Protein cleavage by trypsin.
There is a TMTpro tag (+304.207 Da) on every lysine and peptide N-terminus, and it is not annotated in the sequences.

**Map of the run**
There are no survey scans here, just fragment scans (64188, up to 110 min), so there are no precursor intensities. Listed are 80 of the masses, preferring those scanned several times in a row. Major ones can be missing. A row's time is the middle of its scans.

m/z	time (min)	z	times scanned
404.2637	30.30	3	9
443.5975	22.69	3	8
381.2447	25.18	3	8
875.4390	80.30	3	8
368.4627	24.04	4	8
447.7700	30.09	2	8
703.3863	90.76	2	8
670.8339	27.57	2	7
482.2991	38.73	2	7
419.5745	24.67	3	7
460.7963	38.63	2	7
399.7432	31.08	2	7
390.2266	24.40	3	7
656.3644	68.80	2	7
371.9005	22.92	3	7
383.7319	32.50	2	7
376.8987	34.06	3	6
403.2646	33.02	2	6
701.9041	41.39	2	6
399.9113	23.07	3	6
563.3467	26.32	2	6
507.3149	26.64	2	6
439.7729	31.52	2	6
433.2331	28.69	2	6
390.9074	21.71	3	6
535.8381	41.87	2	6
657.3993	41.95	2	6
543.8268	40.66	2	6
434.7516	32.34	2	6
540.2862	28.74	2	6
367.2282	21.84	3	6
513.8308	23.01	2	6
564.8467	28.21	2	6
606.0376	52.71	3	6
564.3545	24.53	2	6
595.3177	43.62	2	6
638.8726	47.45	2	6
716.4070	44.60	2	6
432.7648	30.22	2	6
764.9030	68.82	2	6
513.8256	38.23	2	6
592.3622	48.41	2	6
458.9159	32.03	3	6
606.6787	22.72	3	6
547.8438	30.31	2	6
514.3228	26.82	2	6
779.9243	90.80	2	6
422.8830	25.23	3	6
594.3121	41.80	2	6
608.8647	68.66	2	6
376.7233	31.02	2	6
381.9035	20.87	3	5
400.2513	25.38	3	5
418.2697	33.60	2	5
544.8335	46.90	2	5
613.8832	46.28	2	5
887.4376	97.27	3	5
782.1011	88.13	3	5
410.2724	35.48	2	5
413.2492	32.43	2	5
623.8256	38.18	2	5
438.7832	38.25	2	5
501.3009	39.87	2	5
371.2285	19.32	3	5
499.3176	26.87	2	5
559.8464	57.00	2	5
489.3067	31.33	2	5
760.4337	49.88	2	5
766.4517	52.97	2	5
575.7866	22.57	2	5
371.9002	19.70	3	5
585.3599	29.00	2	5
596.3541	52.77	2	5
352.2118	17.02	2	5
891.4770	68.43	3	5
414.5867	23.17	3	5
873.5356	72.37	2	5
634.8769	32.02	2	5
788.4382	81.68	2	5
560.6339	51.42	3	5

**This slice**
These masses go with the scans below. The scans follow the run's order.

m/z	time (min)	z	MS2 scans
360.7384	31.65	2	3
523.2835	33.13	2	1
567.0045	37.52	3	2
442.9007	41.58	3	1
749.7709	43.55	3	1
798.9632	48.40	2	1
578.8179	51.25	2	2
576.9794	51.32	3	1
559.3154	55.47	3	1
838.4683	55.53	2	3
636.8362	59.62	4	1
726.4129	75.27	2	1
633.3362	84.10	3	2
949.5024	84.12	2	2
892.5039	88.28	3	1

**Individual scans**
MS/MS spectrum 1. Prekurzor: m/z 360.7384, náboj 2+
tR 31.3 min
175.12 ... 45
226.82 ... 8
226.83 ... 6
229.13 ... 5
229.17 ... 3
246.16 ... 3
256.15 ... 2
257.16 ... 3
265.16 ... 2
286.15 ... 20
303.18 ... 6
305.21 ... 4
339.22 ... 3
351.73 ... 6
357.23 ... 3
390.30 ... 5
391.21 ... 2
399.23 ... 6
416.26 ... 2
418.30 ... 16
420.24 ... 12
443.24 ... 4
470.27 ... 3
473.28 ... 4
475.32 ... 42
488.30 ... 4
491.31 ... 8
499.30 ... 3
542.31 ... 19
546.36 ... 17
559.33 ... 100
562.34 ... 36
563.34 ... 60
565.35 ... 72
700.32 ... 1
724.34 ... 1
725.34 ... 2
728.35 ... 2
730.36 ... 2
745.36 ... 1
Suggested sequence: none found

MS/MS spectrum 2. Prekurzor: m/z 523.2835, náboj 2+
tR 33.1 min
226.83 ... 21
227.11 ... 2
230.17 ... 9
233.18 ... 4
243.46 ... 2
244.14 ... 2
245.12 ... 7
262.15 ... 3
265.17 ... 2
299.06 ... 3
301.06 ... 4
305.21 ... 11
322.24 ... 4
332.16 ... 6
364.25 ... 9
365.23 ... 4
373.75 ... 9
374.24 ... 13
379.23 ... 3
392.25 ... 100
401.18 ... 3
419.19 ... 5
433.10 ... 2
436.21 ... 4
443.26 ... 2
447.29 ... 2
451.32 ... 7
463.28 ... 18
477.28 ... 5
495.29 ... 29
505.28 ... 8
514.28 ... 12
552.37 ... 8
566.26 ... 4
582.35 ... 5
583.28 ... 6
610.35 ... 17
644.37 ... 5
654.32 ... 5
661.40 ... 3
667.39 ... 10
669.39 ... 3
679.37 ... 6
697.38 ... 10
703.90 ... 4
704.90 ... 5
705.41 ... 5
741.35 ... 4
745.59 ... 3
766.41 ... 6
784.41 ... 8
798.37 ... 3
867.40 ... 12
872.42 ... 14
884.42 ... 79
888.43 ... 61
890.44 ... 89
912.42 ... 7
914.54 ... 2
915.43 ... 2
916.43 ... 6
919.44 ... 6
Suggested sequence: SAFSSSR (confidence 98%)
Peak assignments: 244.14 y2-H2O | 245.12 y2-NH3 | 262.15 y2 | 305.21 whole tag | 332.16 y3-NH3 | 364.25 a1 | 392.25 b1 | 419.19 y4-NH3 | 436.21 y4 | 463.28 b2 | 514.28 prec-H2O^2+ | 566.26 y5-NH3 | 582.35 a3 | 583.28 y5 | 610.35 b3 | 654.32 y6 | 669.39 a4 | 679.37 b4-H2O | 697.38 b4 | 766.41 b5-H2O | 784.41 b5

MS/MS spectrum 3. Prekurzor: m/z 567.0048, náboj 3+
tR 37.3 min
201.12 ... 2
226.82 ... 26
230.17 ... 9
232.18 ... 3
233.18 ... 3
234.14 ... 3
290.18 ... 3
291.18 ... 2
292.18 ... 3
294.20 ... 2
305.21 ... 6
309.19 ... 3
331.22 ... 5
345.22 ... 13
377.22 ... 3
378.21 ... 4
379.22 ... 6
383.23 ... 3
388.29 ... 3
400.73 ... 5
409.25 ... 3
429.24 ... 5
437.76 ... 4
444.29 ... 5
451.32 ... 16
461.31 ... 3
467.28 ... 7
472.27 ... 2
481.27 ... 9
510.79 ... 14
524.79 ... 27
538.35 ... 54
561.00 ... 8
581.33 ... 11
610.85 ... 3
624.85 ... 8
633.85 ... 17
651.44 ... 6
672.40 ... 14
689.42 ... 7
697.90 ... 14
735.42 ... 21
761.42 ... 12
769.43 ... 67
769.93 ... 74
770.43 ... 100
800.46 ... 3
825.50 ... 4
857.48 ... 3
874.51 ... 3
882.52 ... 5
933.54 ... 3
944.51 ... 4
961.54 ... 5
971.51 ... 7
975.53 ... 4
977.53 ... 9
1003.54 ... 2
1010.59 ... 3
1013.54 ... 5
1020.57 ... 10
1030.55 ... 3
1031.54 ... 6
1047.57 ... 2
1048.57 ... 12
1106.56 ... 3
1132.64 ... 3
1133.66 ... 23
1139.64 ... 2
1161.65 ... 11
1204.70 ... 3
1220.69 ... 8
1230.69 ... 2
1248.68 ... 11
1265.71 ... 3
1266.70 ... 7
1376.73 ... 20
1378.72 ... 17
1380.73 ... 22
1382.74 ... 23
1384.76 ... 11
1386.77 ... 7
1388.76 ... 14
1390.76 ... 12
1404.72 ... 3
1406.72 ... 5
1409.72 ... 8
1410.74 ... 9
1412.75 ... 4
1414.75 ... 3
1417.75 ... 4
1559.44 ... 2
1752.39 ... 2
Suggested sequence: RVEQGSSISK (confidence 99%)
Peak assignments: 305.21 whole tag | 345.22 b3^2+ | 400.73 b4-NH3^2+ | 409.25 b4^2+ | 429.24 b5-NH3^2+ | 437.76 b5^2+ | 451.32 y1 | 461.31 b1 | 472.27 b6-H2O^2+ | 481.27 b6^2+ | 524.79 b7^2+ | 538.35 y2 | 561.00 prec-H2O^3+ | 581.33 b8^2+ | 610.85 y9-H2O^2+ | 624.85 b9^2+ | 651.44 y3 | 672.40 b3-NH3 | 689.42 b3 | 800.46 b4-NH3 | 825.50 y5 | 857.48 b5-NH3 | 874.51 b5 | 882.52 y6 | 933.54 a6 | 944.51 b6-NH3 | 961.54 b6 | 1010.59 y7 | 1020.57 a7 | 1030.55 b7-H2O | 1031.54 b7-NH3 | 1048.57 b7 | 1133.66 a8 | 1161.65 b8 | 1220.69 y9-H2O | 1230.69 b9-H2O | 1248.68 b9

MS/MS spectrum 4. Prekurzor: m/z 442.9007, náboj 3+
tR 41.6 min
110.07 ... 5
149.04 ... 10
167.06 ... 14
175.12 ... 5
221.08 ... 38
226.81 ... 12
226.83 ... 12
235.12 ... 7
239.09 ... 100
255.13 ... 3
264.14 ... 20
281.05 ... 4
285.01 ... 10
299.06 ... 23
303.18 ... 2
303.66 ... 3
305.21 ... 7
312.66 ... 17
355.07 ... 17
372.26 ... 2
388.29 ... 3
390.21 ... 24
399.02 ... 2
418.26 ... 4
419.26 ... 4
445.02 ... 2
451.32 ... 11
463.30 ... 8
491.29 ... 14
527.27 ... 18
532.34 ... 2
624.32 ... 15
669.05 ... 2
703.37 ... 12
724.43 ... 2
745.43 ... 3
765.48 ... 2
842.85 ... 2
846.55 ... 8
Suggested sequence: WPDPHSQR (confidence 99%)
Peak assignments: 110.07 Imm-H | 175.12 y1 | 255.13 y4-H2O^2+ | 264.14 y4^2+ | 303.18 y2 | 303.66 y5-H2O^2+ | 305.21 whole tag | 312.66 y5^2+ | 390.21 y3 | 463.30 a1 | 491.29 b1 | 527.27 y4 | 624.32 y5 | 703.37 b3

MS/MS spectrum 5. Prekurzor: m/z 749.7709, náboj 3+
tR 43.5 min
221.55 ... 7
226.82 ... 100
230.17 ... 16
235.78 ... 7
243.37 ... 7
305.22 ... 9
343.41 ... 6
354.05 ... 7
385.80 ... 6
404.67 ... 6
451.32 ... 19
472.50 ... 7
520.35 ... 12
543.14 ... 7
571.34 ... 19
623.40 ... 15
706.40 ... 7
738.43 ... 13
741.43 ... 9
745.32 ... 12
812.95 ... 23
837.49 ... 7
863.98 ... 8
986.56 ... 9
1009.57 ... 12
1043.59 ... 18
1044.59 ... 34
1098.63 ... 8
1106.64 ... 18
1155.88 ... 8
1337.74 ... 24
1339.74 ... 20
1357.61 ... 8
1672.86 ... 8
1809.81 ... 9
Suggested sequence: TESSKPATVDTAK (confidence 95%)
Peak assignments: 305.22 whole tag | 451.32 y1 | 571.34 b5^2+ | 623.40 y3 | 738.43 y4 | 812.95 b10^2+ | 837.49 y5 | 1009.57 y7 | 1106.64 y8

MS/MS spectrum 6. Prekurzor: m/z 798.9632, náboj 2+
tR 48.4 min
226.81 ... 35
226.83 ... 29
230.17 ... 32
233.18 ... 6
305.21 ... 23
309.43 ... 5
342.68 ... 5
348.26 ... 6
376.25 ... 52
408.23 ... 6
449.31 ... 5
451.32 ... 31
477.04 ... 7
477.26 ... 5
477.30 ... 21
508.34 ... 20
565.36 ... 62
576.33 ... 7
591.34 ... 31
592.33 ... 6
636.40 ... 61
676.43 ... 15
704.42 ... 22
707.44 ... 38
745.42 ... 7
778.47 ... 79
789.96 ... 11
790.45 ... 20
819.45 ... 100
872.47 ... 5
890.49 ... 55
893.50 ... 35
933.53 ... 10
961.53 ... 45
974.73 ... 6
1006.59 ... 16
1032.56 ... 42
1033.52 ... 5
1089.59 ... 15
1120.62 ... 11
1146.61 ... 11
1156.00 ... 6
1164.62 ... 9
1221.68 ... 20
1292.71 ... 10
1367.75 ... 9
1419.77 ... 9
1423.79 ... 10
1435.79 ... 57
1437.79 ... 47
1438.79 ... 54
Suggested sequence: ATNLDAAAGGK (confidence 99%)
Peak assignments: 305.21 whole tag | 348.26 a1 | 376.25 b1 | 449.31 a2 | 451.32 y1 | 477.30 b2 | 508.34 y2 | 565.36 y3 | 591.34 b3 | 636.40 y4 | 676.43 a4 | 704.42 b4 | 707.44 y5 | 778.47 y6 | 789.96 prec-H2O^2+ | 790.45 prec-NH3^2+ | 819.45 b5 | 890.49 b6 | 893.50 y7 | 933.53 a7 | 961.53 b7 | 1006.59 y8 | 1032.56 b8 | 1089.59 b9 | 1120.62 y9 | 1146.61 b10 | 1221.68 y10

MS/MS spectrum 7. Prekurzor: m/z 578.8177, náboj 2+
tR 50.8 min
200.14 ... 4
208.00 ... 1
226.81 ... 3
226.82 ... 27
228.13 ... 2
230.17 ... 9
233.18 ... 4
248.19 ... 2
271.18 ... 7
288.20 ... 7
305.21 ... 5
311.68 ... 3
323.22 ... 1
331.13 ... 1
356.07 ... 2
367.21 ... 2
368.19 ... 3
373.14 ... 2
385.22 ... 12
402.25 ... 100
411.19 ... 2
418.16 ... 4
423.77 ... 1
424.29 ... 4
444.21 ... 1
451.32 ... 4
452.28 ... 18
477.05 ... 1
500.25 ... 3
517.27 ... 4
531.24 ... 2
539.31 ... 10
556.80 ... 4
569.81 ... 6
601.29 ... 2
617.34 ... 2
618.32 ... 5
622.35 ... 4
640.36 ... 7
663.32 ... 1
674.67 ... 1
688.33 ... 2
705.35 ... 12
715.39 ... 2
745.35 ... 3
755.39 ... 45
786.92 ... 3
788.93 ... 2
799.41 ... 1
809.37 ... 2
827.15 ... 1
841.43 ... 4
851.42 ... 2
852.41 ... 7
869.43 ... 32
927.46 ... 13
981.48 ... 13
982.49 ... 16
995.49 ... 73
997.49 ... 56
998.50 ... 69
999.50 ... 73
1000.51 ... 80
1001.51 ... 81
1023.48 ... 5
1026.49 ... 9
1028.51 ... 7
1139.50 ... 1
Suggested sequence: FSTDNLR (confidence 99%)
Peak assignments: 271.18 y2-NH3 | 288.20 y2 | 305.21 whole tag | 331.13 TDN internal | 385.22 y3-NH3 | 402.25 y3 | 418.16 STDN internal | 424.29 a1 | 444.21 TDNL internal | 452.28 b1 | 500.25 y4-NH3 | 517.27 y4 | 539.31 b2 | 569.81 prec-H2O^2+ | 601.29 y5-NH3 | 618.32 y5 | 622.35 b3-H2O | 640.36 b3 | 688.33 y6-NH3 | 705.35 y6 | 755.39 b4 | 841.43 a5 | 851.42 b5-H2O | 852.41 b5-NH3 | 869.43 b5

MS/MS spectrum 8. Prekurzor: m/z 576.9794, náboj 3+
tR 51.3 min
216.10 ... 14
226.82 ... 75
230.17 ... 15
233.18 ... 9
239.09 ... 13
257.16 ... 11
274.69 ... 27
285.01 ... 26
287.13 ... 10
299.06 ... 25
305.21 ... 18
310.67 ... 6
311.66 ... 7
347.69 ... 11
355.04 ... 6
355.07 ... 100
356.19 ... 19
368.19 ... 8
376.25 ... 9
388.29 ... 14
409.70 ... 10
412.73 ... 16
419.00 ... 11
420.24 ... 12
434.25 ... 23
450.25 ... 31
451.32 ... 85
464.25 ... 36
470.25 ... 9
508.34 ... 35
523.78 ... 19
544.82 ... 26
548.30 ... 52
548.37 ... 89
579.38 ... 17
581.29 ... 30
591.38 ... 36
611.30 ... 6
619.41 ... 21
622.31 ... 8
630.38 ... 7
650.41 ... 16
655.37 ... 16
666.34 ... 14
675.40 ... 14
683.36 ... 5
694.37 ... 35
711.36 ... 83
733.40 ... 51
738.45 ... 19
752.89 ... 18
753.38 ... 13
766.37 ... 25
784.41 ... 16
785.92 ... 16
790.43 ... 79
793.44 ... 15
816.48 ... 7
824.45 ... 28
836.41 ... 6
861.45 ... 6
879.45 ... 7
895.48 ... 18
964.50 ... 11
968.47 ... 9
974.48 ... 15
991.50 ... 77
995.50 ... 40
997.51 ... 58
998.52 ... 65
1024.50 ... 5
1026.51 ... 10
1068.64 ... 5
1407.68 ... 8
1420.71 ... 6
Suggested sequence: AGLEDHFM(ox)GK (confidence 99%)
Peak assignments: 305.21 whole tag | 376.25 b1 | 451.32 y1 | 464.25 b6^2+ | 470.25 y5^2+ | 508.34 y2 | 591.38 y3-CH4SO | 611.30 b8^2+ | 655.37 y3 | 675.40 b4 | 738.45 y4-CH4SO | 790.43 b5

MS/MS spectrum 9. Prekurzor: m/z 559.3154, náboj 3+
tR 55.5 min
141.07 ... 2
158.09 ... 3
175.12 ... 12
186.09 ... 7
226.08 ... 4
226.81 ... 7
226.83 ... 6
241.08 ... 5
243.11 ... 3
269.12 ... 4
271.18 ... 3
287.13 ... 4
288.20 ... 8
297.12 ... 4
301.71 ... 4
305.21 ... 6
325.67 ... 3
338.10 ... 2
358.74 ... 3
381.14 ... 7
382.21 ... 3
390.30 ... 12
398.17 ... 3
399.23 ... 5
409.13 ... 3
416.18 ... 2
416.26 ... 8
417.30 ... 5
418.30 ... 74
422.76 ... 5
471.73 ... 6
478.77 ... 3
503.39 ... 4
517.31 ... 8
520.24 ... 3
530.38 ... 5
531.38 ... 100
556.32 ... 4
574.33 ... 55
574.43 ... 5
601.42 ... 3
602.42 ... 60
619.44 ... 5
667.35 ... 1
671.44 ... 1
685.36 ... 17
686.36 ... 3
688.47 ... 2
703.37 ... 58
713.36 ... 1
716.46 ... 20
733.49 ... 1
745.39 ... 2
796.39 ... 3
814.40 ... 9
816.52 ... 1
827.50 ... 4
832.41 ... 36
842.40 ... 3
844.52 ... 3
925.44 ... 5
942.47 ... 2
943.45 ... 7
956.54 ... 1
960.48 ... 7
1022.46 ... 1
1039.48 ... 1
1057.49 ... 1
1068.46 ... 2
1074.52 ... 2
Suggested sequence: LLANQEEGTQIR (confidence 99%)
Peak assignments: 158.09 y1-NH3 | 175.12 y1 | 186.09 AN internal | 243.11 NQ internal | 269.12 GTQ-H2O internal | 271.18 y2-NH3 | 287.13 GTQ internal | 288.20 y2 | 305.21 whole tag | 390.30 a1 | 399.23 y3-NH3 | 416.18 EGTQ internal | 416.26 y3 | 418.30 b1 | 471.73 y8-H2O^2+ | 503.39 a2 | 517.31 y4 | 531.38 b2 | 556.32 y5-H2O | 574.33 y5 | 574.43 a3 | 602.42 b3 | 685.36 y6-H2O | 688.47 a4 | 703.37 y6 | 716.46 b4 | 814.40 y7-H2O | 816.52 a5 | 827.50 b5-NH3 | 832.41 y7 | 844.52 b5 | 942.47 y8-H2O | 943.45 y8-NH3 | 956.54 b6-NH3 | 960.48 y8 | 1057.49 y9-NH3 | 1074.52 y9

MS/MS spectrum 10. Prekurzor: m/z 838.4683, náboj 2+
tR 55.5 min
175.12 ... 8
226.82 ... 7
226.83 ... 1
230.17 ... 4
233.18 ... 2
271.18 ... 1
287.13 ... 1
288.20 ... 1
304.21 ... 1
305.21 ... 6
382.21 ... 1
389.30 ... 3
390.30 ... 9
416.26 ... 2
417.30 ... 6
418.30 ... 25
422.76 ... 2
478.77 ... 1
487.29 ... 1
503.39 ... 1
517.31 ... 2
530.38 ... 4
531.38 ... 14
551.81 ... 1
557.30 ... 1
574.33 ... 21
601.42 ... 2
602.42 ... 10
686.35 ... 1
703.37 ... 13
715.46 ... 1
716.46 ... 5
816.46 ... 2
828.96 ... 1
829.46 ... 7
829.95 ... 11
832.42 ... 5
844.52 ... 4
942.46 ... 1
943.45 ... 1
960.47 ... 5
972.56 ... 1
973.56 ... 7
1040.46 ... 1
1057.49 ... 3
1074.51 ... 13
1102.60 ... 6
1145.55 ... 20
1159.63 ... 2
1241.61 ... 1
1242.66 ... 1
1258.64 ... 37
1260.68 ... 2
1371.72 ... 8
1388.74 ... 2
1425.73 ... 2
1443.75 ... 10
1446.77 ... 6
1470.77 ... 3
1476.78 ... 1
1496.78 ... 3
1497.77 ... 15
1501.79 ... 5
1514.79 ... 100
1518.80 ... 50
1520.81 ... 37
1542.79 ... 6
The same neutral mass as scan 9, at another charge and at about the same time. The peaks in common include that scan's y2, y3, y4, y5, y6, y7, y8 and y9.
Suggested sequence: LLANQEEGTQIR (confidence 99%)
Peak assignments: 175.12 y1 | 271.18 y2-NH3 | 287.13 GTQ internal | 288.20 y2 | 305.21 whole tag | 390.30 a1 | 416.26 y3 | 418.30 b1 | 503.39 a2 | 517.31 y4 | 531.38 b2 | 557.30 y5-NH3 | 574.33 y5 | 602.42 b3 | 686.35 y6-NH3 | 703.37 y6 | 716.46 b4 | 829.46 prec-H2O^2+ | 829.95 prec-NH3^2+ | 832.42 y7 | 844.52 b5 | 942.46 y8-H2O | 943.45 y8-NH3 | 960.47 y8 | 973.56 b6 | 1057.49 y9-NH3 | 1074.51 y9 | 1102.60 b7 | 1145.55 y10 | 1159.63 b8 | 1241.61 y11-NH3 | 1242.66 b9-H2O | 1258.64 y11 | 1260.68 b9 | 1388.74 b10

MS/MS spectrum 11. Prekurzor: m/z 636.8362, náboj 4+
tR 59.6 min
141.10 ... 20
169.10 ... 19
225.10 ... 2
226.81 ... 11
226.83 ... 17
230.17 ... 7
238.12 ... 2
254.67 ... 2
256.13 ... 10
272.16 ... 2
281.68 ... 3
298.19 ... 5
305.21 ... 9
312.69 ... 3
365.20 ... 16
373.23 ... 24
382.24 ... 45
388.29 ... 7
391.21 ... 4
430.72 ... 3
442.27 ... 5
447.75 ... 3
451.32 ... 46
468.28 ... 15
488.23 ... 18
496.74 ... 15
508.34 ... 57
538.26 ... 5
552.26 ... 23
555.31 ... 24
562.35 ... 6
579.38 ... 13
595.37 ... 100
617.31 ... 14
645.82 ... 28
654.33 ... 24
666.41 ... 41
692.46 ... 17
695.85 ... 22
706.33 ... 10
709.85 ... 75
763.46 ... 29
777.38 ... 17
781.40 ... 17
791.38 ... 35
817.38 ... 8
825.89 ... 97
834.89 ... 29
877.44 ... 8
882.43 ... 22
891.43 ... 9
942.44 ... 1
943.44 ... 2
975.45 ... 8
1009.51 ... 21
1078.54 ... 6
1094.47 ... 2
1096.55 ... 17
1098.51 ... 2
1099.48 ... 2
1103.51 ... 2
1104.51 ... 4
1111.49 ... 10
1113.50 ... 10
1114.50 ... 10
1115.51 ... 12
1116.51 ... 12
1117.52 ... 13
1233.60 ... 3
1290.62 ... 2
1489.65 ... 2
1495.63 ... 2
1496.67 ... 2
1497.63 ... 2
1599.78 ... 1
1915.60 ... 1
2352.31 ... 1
Suggested sequence: YSPELDSHGQYSLPASGK (confidence 99%)
Peak assignments: 141.10 PA-CO internal | 169.10 PA internal | 225.10 SH internal | 238.12 PAS-H2O internal | 254.67 y2^2+ | 256.13 PAS internal | 298.19 y3^2+ | 305.21 whole tag | 373.23 y5-H2O^2+ | 382.24 y5^2+ | 451.32 y1 | 468.28 b1 | 508.34 y2 | 555.31 b2 | 595.37 y3 | 617.31 b8^2+ | 645.82 b9^2+ | 666.41 y4 | 709.85 b10^2+ | 763.46 y5 | 781.40 b4 | 791.38 b11^2+ | 825.89 b12-H2O^2+ | 834.89 b12^2+ | 882.43 b13-H2O^2+ | 891.43 b13^2+ | 1009.51 b6 | 1078.54 b7-H2O | 1096.55 b7 | 1233.60 b8 | 1290.62 b9

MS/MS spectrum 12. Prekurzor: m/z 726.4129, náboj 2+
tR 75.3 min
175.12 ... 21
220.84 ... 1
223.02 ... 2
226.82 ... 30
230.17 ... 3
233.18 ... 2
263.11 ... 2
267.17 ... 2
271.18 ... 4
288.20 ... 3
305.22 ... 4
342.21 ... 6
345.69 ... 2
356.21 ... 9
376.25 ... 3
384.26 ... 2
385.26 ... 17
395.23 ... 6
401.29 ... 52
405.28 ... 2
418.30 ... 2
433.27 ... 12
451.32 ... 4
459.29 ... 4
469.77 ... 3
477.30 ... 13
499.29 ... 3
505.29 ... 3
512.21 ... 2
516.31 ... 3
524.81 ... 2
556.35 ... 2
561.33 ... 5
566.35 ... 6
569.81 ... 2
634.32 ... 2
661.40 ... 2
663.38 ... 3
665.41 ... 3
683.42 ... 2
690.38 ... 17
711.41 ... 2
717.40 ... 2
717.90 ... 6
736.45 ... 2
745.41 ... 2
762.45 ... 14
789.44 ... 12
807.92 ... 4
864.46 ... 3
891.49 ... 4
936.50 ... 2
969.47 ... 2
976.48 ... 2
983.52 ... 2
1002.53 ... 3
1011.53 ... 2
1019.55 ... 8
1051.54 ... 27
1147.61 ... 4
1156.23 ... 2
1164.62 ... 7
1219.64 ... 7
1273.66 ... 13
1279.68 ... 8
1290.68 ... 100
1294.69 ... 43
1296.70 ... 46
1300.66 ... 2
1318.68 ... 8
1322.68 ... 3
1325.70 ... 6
Suggested sequence: QQEVFDLIR (confidence 99%)
Peak assignments: 175.12 y1 | 271.18 y2-NH3 | 288.20 y2 | 305.22 whole tag | 384.26 y3-NH3 | 401.29 y3 | 405.28 a1 | 433.27 b1 | 499.29 y4-NH3 | 516.31 y4 | 561.33 b2 | 663.38 y5 | 690.38 b3 | 717.40 prec-H2O^2+ | 717.90 prec-NH3^2+ | 762.45 y6 | 789.44 b4 | 891.49 y7 | 936.50 b5 | 1002.53 y8-NH3 | 1019.55 y8 | 1051.54 b6 | 1164.62 b7

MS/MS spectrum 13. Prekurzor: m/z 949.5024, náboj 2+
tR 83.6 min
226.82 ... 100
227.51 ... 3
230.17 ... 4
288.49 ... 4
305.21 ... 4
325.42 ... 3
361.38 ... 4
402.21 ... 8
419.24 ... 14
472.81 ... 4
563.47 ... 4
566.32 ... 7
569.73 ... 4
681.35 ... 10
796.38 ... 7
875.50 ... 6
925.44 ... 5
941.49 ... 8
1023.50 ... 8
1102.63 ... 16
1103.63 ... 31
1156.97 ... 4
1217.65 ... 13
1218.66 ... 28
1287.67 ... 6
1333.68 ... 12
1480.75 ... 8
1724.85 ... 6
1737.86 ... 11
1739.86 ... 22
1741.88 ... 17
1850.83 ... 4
Suggested sequence: NFN(deam)DGAVLTIEPFR (confidence 90%)
Peak assignments: 305.21 whole tag | 402.21 y3-NH3 | 419.24 y3 | 566.32 b2 | 681.35 b3 | 796.38 b4 | 875.50 y7 | 1023.50 b7 | 1102.63 y10 | 1217.65 y11 | 1333.68 b10-NH3

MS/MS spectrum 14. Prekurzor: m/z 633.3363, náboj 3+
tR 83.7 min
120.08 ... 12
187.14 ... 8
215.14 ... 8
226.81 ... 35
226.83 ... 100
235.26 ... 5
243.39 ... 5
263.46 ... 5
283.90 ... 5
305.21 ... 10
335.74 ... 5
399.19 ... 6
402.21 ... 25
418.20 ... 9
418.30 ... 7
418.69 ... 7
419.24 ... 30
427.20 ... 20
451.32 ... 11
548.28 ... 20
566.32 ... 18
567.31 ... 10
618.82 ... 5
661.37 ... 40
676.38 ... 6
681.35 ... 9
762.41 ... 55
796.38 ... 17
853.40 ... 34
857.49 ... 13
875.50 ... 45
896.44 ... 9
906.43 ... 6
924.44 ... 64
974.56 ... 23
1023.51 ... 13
The same neutral mass as scan 13, at another charge and at about the same time. The peaks in common include scan 13's b2, b3, b4, b7, y3 and y7.
Suggested sequence: NFN(deam)DGAVLTIEPFR (confidence 85%); N(deam)FNDGAVLTIEPFR (confidence 10%)
Same sequence; the site is what is uncertain.
Peak assignments for the leading candidate: 120.08 Imm-F | 187.14 LT-CO internal | 215.14 LT internal | 305.21 whole tag | 402.21 y3-NH3 | 419.24 y3 | 548.28 y4 | 566.32 b2 | 661.37 y5 | 681.35 b3 | 762.41 y6 | 796.38 b4 | 853.40 b5 | 857.49 y7-H2O | 875.50 y7 | 896.44 a6 | 906.43 b6-H2O | 924.44 b6 | 974.56 y8 | 1023.51 b7

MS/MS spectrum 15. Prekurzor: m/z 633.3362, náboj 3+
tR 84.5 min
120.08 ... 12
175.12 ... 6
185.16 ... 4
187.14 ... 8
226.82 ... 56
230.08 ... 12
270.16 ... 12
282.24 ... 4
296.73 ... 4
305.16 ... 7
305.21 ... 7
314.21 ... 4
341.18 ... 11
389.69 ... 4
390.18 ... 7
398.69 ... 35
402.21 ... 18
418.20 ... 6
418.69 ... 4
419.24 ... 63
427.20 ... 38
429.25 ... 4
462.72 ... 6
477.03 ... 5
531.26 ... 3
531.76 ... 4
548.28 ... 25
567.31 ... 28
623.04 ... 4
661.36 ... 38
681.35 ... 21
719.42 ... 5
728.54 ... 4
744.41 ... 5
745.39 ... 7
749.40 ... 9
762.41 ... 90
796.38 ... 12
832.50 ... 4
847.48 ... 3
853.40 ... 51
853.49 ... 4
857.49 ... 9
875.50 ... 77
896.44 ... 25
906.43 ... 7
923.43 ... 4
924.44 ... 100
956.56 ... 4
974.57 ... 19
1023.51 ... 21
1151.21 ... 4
The same precursor as scan 14. A modification may sit on another residue here, which would move the fragments between the two sites. Recurring here: scan 14's b6, b7, y3, y4, y5, y6, y7 and y8.
Suggested sequence: N(deam)FNDGAVLTIEPFR (confidence 95%)
Peak assignments: 120.08 Imm-F | 175.12 y1 | 230.08 ND internal | 305.16 y2-NH3 | 305.21 whole tag | 314.21 VLT internal | 402.21 y3-NH3 | 419.24 y3 | 429.25 y7-H2O^2+ | 531.26 y4-NH3 | 548.28 y4 | 567.31 b2 | 661.36 y5 | 681.35 b3 | 744.41 y6-H2O | 745.39 y6-NH3 | 762.41 y6 | 796.38 b4 | 853.40 b5 | 857.49 y7-H2O | 875.50 y7 | 896.44 a6 | 906.43 b6-H2O | 924.44 b6 | 956.56 y8-H2O | 974.57 y8 | 1023.51 b7

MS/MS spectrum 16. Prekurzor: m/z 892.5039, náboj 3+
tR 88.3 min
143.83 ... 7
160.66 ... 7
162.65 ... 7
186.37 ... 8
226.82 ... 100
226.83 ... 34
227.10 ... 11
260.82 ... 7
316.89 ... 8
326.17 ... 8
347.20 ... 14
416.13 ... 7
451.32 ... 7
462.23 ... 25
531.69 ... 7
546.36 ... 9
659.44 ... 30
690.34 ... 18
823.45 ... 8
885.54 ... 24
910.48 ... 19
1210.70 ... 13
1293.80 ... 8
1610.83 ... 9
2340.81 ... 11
Suggested sequence: LQLPEPEVIEVTLSDEQK (confidence 90%)
Peak assignments: 326.17 PEV internal | 451.32 y1 | 546.36 b2 | 659.44 b3 | 823.45 y4 | 885.54 b5 | 910.48 y5 | 1210.70 b8

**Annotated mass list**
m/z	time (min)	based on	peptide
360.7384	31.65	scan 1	not assigned
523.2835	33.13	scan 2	SAFSSSR
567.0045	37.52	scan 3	RVEQGSSISK
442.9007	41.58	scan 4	WPDPHSQR
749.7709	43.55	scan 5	TESSKPATVDTAK
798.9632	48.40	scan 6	ATNLDAAAGGK
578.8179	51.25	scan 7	FSTDNLR
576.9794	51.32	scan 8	AGLEDHFM(ox)GK
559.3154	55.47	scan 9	LLANQEEGTQIR
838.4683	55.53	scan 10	LLANQEEGTQIR
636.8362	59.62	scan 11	YSPELDSHGQYSLPASGK
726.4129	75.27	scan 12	QQEVFDLIR
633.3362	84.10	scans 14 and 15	N(deam)FNDGAVLTIEPFR
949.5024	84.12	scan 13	NFN(deam)DGAVLTIEPFR
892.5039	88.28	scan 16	LQLPEPEVIEVTLSDEQK